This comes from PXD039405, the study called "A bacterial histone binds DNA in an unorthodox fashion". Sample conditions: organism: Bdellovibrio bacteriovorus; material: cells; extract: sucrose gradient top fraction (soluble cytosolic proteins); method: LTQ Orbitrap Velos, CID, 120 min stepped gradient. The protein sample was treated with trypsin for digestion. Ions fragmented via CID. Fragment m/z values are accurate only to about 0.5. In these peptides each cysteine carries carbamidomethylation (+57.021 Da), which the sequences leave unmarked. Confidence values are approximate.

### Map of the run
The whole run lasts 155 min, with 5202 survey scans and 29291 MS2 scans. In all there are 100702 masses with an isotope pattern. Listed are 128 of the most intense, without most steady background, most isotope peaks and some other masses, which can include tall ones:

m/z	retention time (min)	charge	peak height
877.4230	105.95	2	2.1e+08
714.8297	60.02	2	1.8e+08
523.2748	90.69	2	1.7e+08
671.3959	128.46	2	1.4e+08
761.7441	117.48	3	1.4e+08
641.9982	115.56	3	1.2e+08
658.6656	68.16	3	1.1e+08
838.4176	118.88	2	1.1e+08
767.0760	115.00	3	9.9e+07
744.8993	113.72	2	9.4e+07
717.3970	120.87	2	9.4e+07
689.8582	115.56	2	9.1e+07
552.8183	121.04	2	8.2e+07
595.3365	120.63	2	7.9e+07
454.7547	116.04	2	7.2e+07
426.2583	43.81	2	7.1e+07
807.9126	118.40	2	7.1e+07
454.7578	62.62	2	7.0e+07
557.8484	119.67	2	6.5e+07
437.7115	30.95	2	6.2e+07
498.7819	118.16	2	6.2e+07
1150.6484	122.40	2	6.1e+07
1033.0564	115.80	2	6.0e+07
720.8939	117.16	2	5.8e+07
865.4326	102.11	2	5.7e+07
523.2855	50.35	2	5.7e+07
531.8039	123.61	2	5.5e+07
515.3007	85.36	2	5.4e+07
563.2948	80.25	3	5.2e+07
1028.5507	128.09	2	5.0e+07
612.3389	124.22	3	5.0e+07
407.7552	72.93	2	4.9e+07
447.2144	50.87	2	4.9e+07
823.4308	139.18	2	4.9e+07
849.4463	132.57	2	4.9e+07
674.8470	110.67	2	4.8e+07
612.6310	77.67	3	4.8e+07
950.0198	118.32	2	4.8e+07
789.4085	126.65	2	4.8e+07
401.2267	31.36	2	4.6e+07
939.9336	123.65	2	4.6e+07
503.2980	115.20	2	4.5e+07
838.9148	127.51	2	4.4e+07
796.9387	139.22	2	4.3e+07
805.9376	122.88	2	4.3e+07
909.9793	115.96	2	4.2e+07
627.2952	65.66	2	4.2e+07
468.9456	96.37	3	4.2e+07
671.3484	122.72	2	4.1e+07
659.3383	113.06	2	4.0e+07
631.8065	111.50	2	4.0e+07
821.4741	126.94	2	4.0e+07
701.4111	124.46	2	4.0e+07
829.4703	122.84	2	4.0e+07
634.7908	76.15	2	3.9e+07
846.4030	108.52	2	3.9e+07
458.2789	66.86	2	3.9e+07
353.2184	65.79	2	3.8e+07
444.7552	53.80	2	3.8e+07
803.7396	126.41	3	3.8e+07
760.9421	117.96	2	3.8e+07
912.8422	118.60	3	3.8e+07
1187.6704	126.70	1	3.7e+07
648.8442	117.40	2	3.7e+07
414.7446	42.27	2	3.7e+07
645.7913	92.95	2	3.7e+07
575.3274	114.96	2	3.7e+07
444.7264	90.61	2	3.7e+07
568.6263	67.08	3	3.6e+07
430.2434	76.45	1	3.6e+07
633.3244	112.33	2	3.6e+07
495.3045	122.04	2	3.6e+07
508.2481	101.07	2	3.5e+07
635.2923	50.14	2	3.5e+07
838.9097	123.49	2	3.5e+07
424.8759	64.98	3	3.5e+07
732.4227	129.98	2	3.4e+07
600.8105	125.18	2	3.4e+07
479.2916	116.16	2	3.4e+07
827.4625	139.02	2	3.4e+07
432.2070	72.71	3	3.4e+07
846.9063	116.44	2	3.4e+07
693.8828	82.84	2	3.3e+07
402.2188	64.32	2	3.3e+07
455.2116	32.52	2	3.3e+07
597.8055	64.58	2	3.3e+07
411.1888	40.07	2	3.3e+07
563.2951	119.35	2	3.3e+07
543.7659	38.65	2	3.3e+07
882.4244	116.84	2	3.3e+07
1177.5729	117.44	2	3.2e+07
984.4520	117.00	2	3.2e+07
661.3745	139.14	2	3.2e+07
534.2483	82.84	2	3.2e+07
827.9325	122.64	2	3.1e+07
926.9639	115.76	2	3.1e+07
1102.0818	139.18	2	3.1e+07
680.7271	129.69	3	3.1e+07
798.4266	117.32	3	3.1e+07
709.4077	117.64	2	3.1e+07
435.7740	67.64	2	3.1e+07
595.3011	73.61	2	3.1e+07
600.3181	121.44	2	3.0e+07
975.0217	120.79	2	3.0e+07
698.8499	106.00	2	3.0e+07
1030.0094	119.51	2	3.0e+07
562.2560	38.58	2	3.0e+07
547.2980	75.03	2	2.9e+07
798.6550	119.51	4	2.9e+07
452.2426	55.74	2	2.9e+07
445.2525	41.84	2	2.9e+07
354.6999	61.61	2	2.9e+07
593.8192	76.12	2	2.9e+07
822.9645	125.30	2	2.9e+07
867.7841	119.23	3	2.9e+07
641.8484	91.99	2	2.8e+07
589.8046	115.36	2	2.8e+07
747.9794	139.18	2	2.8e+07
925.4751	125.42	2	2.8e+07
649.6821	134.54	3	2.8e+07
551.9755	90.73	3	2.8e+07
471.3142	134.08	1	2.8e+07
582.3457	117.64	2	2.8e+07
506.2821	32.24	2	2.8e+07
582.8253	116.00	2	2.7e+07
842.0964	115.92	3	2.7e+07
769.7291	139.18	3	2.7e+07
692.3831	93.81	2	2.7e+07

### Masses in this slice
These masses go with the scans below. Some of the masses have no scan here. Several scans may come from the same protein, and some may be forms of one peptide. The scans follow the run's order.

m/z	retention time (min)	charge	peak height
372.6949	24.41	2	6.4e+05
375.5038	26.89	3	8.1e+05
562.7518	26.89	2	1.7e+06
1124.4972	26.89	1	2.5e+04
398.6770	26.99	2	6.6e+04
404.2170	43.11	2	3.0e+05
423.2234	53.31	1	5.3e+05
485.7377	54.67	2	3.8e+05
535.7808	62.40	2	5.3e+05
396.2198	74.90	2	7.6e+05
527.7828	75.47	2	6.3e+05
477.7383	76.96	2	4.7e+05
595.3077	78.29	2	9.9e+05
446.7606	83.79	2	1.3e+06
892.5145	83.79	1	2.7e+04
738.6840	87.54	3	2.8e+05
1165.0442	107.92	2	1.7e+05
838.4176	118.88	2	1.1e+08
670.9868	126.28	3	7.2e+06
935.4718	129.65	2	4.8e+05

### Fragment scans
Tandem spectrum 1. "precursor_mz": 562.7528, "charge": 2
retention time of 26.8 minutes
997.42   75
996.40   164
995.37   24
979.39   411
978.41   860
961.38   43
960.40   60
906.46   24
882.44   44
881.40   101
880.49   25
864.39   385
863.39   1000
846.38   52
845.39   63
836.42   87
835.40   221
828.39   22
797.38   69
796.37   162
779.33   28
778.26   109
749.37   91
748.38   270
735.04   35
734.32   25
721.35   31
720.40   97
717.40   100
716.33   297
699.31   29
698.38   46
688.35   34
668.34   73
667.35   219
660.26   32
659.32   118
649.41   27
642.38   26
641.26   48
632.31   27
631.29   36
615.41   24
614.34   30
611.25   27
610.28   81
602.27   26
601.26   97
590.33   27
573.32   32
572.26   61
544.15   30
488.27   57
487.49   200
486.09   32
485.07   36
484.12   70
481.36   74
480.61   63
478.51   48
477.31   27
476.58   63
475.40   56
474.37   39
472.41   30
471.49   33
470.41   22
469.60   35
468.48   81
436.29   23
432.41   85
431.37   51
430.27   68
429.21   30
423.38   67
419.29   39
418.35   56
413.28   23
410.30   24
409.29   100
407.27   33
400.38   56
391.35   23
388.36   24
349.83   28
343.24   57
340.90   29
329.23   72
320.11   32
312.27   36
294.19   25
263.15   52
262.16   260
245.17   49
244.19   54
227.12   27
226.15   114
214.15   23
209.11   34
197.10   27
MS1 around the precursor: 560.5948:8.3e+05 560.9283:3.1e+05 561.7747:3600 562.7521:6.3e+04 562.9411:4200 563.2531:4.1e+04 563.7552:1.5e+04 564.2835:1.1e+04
Peaks accounted for:
- y2-18, 244.19
- y2, 262.16
- b3, 329.23
- y3, 409.29
- y3 13C, 410.30
- a4, 430.27
- b9^2, 432.41
- b6, 572.26
- y6, 610.28
- y6 13C, 611.25
- b7-18, 641.26
- b7-18 13C, 642.38
- b7, 659.32
- b7 13C, 660.26
- y7, 667.35
- y7 13C, 668.34
- b8-18, 698.38
- b8, 716.33
- b8 13C, 717.40
- y8, 796.37
- y8 13C, 797.38
- a9, 835.40
- b9-18, 845.39
- b9, 863.39
- b9 13C, 864.39
- b10-18, 960.40
- b10, 978.41
- b10 13C, 979.39
Best candidate: DGREGGSGFDK
Match confidence: very high, 99%
From: Type II secretion system core protein G (Bd1591, Q6MMN5)

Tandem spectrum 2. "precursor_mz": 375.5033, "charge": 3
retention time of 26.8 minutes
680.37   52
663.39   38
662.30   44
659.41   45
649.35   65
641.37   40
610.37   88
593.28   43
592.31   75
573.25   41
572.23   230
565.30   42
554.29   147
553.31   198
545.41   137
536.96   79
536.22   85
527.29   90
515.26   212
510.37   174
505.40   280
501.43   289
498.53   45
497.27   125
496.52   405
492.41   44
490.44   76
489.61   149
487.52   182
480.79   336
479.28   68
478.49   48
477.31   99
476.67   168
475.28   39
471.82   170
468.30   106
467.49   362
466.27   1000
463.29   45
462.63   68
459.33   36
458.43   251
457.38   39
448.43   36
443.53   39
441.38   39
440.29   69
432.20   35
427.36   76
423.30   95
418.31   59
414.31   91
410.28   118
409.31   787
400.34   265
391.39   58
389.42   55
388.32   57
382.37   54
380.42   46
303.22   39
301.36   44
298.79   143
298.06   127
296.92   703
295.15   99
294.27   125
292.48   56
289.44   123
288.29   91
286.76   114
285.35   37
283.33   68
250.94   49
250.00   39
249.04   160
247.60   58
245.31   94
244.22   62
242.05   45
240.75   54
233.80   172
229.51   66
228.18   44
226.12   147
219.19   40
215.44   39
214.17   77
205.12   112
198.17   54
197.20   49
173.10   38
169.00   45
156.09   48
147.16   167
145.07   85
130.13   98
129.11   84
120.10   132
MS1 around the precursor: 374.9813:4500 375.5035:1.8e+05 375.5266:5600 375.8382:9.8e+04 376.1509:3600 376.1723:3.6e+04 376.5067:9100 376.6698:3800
Same neutral mass as scan 1, at another charge and at about the same time. Shared peaks include scan 1's b6, b7, y3 and y6.
Peaks accounted for:
- imm(F), 120.10
- y1-18, 129.11
- y1-17, 130.13
- a2, 145.07
- y1, 147.16
- b2, 173.10
- y4^2, 233.80
- y2-18, 244.22
- b6^2, 286.76
- y6-18^2, 296.92
- y3, 409.31
- y3 13C, 410.28
- y4, 466.27
- y9^2, 476.67
- b10-18^2, 480.79
- y10-18^2, 496.52
- y10^2, 505.40
- b5, 515.26
- y5, 553.31
- b6, 572.23
- b6 13C, 573.25
- y6, 610.37
- b7, 659.41
Best candidate: DGREGGSGFDK
Match confidence: very high, 99%
From: Type II secretion system core protein G (Bd1591, Q6MMN5)

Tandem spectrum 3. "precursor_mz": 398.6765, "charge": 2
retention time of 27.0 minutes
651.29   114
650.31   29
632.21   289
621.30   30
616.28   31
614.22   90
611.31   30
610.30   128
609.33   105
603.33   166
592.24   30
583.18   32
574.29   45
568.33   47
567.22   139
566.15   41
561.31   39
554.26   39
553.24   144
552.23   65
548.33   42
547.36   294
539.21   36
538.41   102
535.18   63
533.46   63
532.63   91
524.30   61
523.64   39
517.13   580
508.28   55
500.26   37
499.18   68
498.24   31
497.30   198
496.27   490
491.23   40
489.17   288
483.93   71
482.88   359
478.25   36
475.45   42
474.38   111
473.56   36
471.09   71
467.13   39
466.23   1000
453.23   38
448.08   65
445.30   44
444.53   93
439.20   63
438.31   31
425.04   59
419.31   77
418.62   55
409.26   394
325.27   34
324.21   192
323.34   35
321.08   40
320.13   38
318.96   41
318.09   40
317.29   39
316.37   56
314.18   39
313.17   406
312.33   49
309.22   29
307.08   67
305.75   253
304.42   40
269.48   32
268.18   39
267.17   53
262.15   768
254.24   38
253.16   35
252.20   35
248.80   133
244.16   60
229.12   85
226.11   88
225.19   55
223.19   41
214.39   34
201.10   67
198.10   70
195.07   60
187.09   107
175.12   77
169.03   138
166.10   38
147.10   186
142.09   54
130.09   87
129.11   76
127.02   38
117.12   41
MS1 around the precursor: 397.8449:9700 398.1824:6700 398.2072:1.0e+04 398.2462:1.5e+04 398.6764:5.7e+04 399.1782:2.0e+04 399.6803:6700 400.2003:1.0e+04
Relative to scan 2, this peptide measures about 328.15 Da lighter. The peaks in common include scan 2's y1, y3, y4, y5 and y6. Shifted by that mass: scan 2's b5 to 187.09 (b2 here).
Peaks accounted for:
- y1-17, 130.09
- y1, 147.10
- b2-18, 169.03
- b2, 187.09
- b3-18, 226.11
- y2, 262.15
- y6^2, 305.75
- b4-18, 313.17
- y3, 409.26
- y4, 466.23
- y4 13C, 467.13
- b6-18, 517.13
- y5, 553.24
- y5 13C, 554.26
- y6-18, 592.24
- y6, 610.30
- y6 13C, 611.31
- b7-18, 632.21
Best candidate: EGGSGFDK
Match confidence: very high, 99%
From: Type II secretion system core protein G (Bd1591, Q6MMN5)

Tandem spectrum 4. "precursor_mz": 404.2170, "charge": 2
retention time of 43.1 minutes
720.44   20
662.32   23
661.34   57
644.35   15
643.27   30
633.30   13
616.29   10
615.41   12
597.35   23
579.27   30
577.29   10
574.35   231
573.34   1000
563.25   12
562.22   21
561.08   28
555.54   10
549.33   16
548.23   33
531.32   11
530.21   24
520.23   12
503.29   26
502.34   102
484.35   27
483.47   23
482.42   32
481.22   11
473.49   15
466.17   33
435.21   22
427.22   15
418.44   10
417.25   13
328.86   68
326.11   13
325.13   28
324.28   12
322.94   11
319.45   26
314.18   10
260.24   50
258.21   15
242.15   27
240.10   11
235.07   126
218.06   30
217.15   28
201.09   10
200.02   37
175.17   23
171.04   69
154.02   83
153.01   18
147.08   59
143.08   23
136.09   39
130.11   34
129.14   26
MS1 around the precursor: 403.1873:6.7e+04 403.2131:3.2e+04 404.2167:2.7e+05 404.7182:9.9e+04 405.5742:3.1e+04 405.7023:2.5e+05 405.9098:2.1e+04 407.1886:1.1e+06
Peaks accounted for:
- y1-18, 129.14
- y1-17, 130.11
- y1, 147.08
- b2-18, 217.15
- b2, 235.07
- y2-18, 242.15
- y2, 260.24
- b4, 435.21
- y4-18, 484.35
- y4, 502.34
- y4 13C, 503.29
- b5-18, 530.21
- b5-18 13C, 531.32
- b5, 548.23
- b5 13C, 549.33
- y5, 573.34
- y5 13C, 574.35
- b6-18, 643.27
- b6-18 13C, 644.35
- b6, 661.34
- b6 13C, 662.32
- y6, 720.44
Best candidate: SM(ox)AELLK
Match confidence: very high, 99%
From: L-glutamate gamma-semialdehyde dehydrogenase (putA, Q6MNK1)

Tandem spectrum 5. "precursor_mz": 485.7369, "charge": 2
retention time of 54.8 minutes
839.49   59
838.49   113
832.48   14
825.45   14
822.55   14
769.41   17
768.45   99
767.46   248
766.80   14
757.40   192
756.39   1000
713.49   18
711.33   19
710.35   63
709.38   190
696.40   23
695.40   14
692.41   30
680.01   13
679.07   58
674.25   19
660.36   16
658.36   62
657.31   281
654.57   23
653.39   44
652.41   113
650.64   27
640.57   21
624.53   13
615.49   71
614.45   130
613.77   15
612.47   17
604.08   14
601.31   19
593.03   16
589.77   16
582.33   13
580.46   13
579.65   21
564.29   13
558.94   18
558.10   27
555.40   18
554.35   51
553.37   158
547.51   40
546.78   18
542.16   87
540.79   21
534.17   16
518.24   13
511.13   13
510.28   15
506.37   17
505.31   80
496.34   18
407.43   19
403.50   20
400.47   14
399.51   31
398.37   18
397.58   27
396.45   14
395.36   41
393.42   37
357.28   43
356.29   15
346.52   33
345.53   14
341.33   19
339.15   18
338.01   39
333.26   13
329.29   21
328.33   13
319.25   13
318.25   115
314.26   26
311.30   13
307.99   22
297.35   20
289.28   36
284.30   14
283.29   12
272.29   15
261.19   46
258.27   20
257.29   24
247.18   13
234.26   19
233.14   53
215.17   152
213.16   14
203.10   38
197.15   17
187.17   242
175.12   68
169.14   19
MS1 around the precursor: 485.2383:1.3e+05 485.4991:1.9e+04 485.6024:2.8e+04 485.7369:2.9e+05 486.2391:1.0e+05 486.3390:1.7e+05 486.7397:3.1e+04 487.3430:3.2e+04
Peaks accounted for:
- y1, 175.12
- a2, 187.17
- b2, 215.17
- b3, 314.26
- y5^2, 329.29
- y3, 395.36
- y3 13C, 396.45
- y4, 542.16
- y5, 657.31
- y5 13C, 658.36
- y6, 756.39
- y6 13C, 757.40
Best candidate: TIVDM(ox)GYR
Match confidence: very high, 99%
From: L-glutamate gamma-semialdehyde dehydrogenase (putA, Q6MNK1)

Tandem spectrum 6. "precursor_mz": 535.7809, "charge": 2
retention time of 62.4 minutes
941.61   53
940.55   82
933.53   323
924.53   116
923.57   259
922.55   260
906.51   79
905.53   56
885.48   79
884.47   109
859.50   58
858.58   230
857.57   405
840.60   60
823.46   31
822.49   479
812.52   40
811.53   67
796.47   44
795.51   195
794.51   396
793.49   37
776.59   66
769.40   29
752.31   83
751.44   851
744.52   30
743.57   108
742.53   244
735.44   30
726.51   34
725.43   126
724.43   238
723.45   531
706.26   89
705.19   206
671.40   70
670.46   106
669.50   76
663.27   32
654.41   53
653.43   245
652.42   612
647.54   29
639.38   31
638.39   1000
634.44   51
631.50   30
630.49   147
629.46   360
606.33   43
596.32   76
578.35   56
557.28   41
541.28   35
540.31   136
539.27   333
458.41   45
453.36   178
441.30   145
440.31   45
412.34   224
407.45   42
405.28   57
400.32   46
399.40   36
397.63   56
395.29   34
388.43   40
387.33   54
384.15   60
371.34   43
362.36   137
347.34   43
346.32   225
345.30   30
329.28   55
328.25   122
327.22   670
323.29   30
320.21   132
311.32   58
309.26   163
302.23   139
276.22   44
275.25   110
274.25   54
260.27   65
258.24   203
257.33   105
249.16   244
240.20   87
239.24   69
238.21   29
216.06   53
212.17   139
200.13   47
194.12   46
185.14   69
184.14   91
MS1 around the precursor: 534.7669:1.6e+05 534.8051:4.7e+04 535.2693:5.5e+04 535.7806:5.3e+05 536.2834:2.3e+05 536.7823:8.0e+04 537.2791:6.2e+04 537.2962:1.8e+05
Peaks accounted for:
- b2, 249.16
- y2, 260.27
- b3-18, 302.23
- b3, 320.21
- a4, 405.28
- b5-18, 578.35
- b5, 596.32
- y5, 638.39
- y5 13C, 639.38
- y6, 751.44
- y6 13C, 752.31
- b7-18, 793.49
- b7, 811.53
- b7 13C, 812.52
- y7, 822.49
- y7 13C, 823.46
- y8-18, 905.53
- y8, 923.57
Best candidate: M(ox)TALYSQIK
Match confidence: high, 95%
From: L-glutamate gamma-semialdehyde dehydrogenase (putA, Q6MNK1)

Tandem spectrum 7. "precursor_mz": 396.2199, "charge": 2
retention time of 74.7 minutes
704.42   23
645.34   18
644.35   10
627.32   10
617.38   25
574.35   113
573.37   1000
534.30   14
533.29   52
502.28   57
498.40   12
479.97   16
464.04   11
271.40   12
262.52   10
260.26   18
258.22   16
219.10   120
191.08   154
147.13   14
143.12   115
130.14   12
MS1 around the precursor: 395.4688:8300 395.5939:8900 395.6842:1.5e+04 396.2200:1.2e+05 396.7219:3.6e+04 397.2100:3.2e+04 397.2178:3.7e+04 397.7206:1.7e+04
Compared with scan 4, the neutral mass is about 15.99 Da lighter. Recurring here: scan 4's y1, y4 and y5. Moved by the same mass: that scan's b2 to 219.10, b6 to 645.34, y6 to 704.42.
Peaks accounted for:
- y1, 147.13
- a2, 191.08
- b2, 219.10
- y4, 502.28
- y5, 573.37
- y5 13C, 574.35
- a6, 617.38
- b6, 645.34
- y6, 704.42
Best candidate: SMAELLK
Match confidence: very high, 99%
From: L-glutamate gamma-semialdehyde dehydrogenase (putA, Q6MNK1)

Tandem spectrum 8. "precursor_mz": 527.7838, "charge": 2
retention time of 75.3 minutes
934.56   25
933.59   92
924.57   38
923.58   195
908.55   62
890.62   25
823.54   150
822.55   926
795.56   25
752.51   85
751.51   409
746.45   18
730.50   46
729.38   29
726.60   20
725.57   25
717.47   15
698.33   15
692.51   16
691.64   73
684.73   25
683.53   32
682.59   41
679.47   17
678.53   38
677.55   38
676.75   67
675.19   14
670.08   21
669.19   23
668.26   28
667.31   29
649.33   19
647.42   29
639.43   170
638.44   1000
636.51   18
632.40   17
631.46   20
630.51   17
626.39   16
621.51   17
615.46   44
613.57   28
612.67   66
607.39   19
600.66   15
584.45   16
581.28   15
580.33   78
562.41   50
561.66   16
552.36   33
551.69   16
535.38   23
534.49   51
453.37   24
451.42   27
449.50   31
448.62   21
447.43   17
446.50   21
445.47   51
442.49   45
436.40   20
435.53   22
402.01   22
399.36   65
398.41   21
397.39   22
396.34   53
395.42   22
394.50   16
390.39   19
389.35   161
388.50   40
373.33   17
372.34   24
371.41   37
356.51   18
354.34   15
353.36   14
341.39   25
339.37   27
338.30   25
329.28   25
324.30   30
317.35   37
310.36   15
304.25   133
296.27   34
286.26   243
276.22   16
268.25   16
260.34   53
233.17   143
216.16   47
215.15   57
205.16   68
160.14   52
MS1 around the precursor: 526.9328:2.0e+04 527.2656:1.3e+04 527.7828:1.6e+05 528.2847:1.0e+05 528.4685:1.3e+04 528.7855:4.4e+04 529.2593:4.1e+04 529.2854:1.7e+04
Compared with scan 6, the neutral mass is about 15.99 Da lighter. The peaks in common include scan 6's y2, y5, y6, y7 and y8. Shifted by that mass: scan 6's b2 to 233.17, b3 to 304.25, b5 to 580.33, b7 to 795.56.
Peaks accounted for:
- a2, 205.16
- b2-18, 215.15
- b2, 233.17
- y2, 260.34
- b3-18, 286.26
- b3, 304.25
- a4, 389.35
- b4-18, 399.36
- a5, 552.36
- b5-18, 562.41
- b5, 580.33
- b5 13C, 581.28
- y5, 638.44
- y5 13C, 639.43
- b6, 667.31
- y6, 751.51
- y6 13C, 752.51
- b7, 795.56
- y7, 822.55
- y7 13C, 823.54
- b8, 908.55
- y8, 923.58
- y8 13C, 924.57
Best candidate: MTALYSQIK
Match confidence: very high, 99%
From: L-glutamate gamma-semialdehyde dehydrogenase (putA, Q6MNK1)

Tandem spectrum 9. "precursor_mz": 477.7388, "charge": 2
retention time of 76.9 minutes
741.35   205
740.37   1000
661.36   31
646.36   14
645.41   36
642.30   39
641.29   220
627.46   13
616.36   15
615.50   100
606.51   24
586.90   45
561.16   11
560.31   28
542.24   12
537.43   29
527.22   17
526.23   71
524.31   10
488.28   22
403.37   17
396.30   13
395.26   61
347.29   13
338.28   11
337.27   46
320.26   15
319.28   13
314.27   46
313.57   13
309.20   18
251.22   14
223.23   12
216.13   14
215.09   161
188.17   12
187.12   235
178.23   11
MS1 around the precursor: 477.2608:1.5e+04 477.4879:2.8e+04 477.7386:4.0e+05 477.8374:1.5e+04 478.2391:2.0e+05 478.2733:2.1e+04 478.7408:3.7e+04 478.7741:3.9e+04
Relative to scan 5, this peptide measures about 16.00 Da lighter. Recurring here: scan 5's b2, b3 and y3. Shifted by that mass: that scan's y4 to 526.23, y5 to 641.29, y6 to 740.37.
Peaks accounted for:
- a2, 187.12
- b2, 215.09
- b3, 314.27
- y3, 395.26
- y3 13C, 396.30
- y4, 526.23
- y4 13C, 527.22
- b5, 560.31
- b5 13C, 561.16
- y5, 641.29
- y5 13C, 642.30
- y6, 740.37
- y6 13C, 741.35
Best candidate: TIVDMGYR
Match confidence: very high, 99%
From: L-glutamate gamma-semialdehyde dehydrogenase (putA, Q6MNK1)

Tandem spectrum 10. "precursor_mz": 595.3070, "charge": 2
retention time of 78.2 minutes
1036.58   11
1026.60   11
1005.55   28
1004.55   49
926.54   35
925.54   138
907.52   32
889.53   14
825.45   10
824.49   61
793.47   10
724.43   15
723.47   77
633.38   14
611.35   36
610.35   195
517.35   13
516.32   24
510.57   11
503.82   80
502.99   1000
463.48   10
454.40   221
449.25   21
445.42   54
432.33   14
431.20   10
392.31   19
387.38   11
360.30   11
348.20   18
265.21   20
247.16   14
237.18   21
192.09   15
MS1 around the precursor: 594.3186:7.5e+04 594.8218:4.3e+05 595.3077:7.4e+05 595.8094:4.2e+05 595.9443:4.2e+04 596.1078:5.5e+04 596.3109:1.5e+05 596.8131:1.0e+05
Peaks accounted for:
- a2, 237.18
- b2-18, 247.16
- b2, 265.21
- b3-18, 348.20
- b4-18, 449.25
- y9-18^2, 454.40
- y6, 610.35
- y6 13C, 611.35
- b6-18, 633.38
- y7, 723.47
- y7 13C, 724.43
- y8, 824.49
- y8 13C, 825.45
- y9-18, 907.52
- y9, 925.54
- y9 13C, 926.54
Best candidate: YTTTIAFTGSK
Match confidence: very high, 99%
From: L-glutamate gamma-semialdehyde dehydrogenase (putA, Q6MNK1)

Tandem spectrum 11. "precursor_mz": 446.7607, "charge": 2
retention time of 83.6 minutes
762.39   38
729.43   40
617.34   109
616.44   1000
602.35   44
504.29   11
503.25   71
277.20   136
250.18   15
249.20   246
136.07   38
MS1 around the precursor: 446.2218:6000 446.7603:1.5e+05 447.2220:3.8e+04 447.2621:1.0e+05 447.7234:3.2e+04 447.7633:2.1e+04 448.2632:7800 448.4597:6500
Peaks accounted for:
- a2, 249.20
- b2, 277.20
- y4, 503.25
- y4 13C, 504.29
- y5, 616.44
- y5 13C, 617.34
Best candidate: YLLENIK
Match confidence: very high, 99%
From: L-glutamate gamma-semialdehyde dehydrogenase (putA, Q6MNK1)

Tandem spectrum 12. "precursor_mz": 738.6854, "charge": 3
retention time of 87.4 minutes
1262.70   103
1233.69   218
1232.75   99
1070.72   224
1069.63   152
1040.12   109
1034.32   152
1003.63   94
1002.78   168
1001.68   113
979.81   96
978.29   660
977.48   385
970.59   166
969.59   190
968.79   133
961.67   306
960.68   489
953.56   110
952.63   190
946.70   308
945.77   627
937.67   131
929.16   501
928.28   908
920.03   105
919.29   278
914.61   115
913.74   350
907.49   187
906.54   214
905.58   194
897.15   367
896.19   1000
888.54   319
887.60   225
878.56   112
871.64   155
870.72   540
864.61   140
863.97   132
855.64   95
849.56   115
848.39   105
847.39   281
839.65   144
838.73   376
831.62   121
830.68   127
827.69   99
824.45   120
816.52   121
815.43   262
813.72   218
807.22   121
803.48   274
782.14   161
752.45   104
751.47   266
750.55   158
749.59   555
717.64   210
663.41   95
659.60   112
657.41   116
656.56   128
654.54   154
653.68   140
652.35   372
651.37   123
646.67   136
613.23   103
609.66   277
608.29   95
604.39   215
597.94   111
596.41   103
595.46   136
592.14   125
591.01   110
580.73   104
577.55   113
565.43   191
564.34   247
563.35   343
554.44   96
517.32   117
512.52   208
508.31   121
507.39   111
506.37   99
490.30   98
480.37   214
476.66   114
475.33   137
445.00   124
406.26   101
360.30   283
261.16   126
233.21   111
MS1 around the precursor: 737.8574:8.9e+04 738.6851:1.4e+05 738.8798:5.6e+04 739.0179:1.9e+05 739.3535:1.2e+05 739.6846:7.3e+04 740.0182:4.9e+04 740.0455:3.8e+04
Peaks accounted for: none made
Best candidate: unknown

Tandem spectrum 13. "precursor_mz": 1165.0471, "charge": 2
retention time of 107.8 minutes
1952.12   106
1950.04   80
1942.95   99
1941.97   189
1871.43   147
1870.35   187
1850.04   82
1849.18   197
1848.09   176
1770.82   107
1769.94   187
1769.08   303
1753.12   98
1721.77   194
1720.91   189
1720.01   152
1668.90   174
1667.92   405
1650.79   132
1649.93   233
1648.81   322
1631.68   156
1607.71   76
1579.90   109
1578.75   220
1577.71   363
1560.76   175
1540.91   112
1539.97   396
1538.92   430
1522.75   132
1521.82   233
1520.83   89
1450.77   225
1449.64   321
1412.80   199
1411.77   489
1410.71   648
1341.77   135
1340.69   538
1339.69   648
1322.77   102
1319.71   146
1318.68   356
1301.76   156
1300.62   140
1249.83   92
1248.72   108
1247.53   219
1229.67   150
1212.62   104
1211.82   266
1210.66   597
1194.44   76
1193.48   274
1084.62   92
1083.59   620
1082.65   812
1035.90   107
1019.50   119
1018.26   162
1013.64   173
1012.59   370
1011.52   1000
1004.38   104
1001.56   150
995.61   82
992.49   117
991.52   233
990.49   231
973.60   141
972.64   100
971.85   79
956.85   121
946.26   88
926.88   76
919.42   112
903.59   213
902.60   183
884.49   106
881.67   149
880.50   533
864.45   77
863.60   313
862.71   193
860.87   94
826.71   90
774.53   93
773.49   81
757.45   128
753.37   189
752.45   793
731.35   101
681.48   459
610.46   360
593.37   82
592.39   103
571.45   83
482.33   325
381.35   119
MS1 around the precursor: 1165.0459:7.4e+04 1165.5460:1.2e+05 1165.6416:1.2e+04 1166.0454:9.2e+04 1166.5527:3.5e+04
Peaks accounted for:
- y3, 381.35
- y4, 482.33
- y5-18, 592.39
- y5, 610.46
- y6, 681.48
- y7, 752.45
- y7 13C, 753.37
- b7-18, 773.49
- y8, 880.50
- y8 13C, 881.67
- b8, 919.42
- b9-17, 973.60
- b9, 990.49
- y9, 1011.52
- y9 13C, 1012.59
- y10, 1082.65
- y10 13C, 1083.59
- y11, 1210.66
- y11 13C, 1211.82
- b11-18, 1229.67
- b11, 1247.53
- b11 13C, 1248.72
- b12-18, 1300.62
- b12, 1318.68
- b12 13C, 1319.71
- y12, 1339.69
- y12 13C, 1340.69
- y13, 1410.71
- y13 13C, 1411.77
- b13, 1449.64
- b13 13C, 1450.77
- y14-18, 1520.83
- y14, 1538.92
- y14 13C, 1539.97
- b14-17, 1560.76
- b14, 1577.71
- b14 13C, 1578.75
- b15-17, 1631.68
- b15, 1648.81
- b15 13C, 1649.93
- y15, 1667.92
- y15 13C, 1668.90
- y16, 1769.08
- y16 13C, 1769.94
Best candidate: IQM(ox)ATTEQAEQAMQAAQTAYK
Match confidence: very high, 99%
From: L-glutamate gamma-semialdehyde dehydrogenase (putA, Q6MNK1)

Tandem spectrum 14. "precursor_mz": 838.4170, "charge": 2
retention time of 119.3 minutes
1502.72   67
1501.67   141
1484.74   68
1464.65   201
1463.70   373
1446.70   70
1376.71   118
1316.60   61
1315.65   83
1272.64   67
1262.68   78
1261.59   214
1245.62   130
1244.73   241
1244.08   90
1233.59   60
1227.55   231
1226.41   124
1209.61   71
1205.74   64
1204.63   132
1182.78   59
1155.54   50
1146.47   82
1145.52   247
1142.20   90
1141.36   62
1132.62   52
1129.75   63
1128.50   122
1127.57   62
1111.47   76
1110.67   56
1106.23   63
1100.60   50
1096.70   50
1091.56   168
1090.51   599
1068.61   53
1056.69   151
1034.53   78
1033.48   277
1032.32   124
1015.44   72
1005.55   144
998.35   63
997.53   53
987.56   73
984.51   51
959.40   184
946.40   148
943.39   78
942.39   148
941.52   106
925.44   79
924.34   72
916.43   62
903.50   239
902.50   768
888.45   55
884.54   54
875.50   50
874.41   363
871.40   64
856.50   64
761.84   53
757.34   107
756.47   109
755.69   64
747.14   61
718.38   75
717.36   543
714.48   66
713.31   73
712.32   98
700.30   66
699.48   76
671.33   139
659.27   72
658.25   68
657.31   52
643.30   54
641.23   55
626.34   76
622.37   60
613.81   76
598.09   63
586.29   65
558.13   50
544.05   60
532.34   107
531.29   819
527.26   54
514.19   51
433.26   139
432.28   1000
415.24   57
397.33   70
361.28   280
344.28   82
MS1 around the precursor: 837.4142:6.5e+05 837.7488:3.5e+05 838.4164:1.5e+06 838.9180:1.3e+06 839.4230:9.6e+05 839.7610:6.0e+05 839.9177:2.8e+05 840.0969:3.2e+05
Peaks accounted for: none made
Best candidate: not identified

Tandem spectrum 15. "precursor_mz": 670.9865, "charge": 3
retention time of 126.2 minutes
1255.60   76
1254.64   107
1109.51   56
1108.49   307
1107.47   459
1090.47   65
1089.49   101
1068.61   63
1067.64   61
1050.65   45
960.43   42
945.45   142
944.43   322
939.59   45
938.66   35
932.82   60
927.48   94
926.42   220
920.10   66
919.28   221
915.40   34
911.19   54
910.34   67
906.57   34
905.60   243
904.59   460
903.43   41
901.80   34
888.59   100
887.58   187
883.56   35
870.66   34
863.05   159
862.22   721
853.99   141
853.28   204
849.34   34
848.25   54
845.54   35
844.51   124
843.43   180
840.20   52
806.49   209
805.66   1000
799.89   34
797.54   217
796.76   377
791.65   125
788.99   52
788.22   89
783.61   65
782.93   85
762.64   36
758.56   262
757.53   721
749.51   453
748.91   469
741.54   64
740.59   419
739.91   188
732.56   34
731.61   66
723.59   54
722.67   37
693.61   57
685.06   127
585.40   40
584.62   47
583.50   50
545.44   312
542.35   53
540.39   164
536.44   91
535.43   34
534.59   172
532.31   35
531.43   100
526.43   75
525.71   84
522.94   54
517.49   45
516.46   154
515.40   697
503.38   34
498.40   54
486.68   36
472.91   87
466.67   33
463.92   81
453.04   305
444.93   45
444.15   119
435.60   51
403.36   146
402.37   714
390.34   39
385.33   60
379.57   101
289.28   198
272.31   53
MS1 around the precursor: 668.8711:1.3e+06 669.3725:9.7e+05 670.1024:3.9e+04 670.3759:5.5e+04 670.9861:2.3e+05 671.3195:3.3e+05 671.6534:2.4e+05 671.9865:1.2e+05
Peaks accounted for: none made
Best candidate: unidentified

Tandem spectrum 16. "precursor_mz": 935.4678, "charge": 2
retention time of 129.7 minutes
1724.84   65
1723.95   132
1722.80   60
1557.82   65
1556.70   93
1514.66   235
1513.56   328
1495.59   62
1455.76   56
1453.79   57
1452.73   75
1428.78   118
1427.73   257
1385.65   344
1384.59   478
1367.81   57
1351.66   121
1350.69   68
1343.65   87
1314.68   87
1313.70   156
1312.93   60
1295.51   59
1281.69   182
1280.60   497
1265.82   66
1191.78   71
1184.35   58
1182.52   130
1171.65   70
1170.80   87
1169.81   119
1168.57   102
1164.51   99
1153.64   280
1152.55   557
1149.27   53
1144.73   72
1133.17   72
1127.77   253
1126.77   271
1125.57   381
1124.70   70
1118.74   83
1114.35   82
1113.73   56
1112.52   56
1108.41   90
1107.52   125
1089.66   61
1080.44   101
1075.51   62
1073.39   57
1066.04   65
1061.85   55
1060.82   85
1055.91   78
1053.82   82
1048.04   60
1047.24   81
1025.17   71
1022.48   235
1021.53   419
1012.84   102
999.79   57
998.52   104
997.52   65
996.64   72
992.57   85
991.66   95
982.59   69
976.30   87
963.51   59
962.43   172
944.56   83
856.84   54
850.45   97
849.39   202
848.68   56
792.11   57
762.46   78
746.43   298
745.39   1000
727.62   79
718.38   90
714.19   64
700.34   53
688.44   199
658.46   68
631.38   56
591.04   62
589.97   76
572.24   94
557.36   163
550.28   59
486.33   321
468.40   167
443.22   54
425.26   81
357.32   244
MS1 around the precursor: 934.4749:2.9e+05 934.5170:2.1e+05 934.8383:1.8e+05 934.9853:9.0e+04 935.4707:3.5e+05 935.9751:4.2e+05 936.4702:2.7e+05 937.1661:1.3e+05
Peaks accounted for:
- y3, 357.32
- b4-18, 425.26
- b4, 443.22
- y4, 486.33
- y5, 557.36
- b5-18, 572.24
- y6, 688.44
- b6-18, 700.34
- b6, 718.38
- y7, 745.39
- y7 13C, 746.43
- b7, 849.39
- b7 13C, 850.45
- b8-18, 944.56
- b8, 962.43
- b8 13C, 963.51
- y9, 1021.53
- y9 13C, 1022.48
- b9-18, 1107.52
- b9-18 13C, 1108.41
- b9, 1125.57
- b9 13C, 1126.77
- y10, 1152.55
- y10 13C, 1153.64
- b10-18, 1164.51
- b10, 1182.52
- y11, 1280.60
- y11 13C, 1281.69
- b11-18, 1295.51
- b11, 1313.70
- b11 13C, 1314.68
- b12, 1384.59
- b12 13C, 1385.65
- y12, 1427.73
- y12 13C, 1428.78
- b13-18, 1495.59
- b13, 1513.56
- b13 13C, 1514.66
- y13, 1556.70
- y13 13C, 1557.82
- y15-18, 1722.80
- b15 or y15-17, 1723.95
Best candidate: EALEFQMLYGMAEPIK
Match confidence: high, 90%
From: L-glutamate gamma-semialdehyde dehydrogenase (putA, Q6MNK1)

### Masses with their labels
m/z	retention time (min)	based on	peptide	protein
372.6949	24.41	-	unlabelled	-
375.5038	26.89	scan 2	DGREGGSGFDK	Type II secretion system core protein G (Q6MMN5)
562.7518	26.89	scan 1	DGREGGSGFDK	Type II secretion system core protein G (Q6MMN5)
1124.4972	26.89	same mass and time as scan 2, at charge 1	DGREGGSGFDK	Type II secretion system core protein G (Q6MMN5)
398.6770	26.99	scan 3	EGGSGFDK	Type II secretion system core protein G (Q6MMN5)
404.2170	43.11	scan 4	SM(ox)AELLK	putA
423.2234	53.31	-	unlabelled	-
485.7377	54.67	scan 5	TIVDM(ox)GYR	putA
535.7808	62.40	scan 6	M(ox)TALYSQIK	putA
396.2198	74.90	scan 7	SMAELLK	putA
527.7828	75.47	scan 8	MTALYSQIK	putA
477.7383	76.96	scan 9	TIVDMGYR	putA
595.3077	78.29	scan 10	YTTTIAFTGSK	putA
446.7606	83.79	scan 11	YLLENIK	putA
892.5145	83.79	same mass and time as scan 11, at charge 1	YLLENIK	putA
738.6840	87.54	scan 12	unlabelled	-
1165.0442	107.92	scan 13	IQM(ox)ATTEQAEQAMQAAQTAYK	putA
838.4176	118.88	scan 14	unlabelled	-
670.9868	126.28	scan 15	unlabelled	-
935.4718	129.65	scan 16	EALEFQMLYGMAEPIK	putA

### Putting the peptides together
- Scans 1, 2 and 3: 2 peptides of Type II secretion system core protein G (Bd1591, Q6MMN5). These scans cover residues 118-128 of its 136 residues.
- Scans 4, 5, 6, 7, 8, 9, 10, 11, 13 and 16: 7 peptides of L-glutamate gamma-semialdehyde dehydrogenase (putA, Q6MNK1). These scans cover residues 197-205, 338-344, 373-388, 390-397, 437-443, 525-545 and 708-718 of its 982 residues.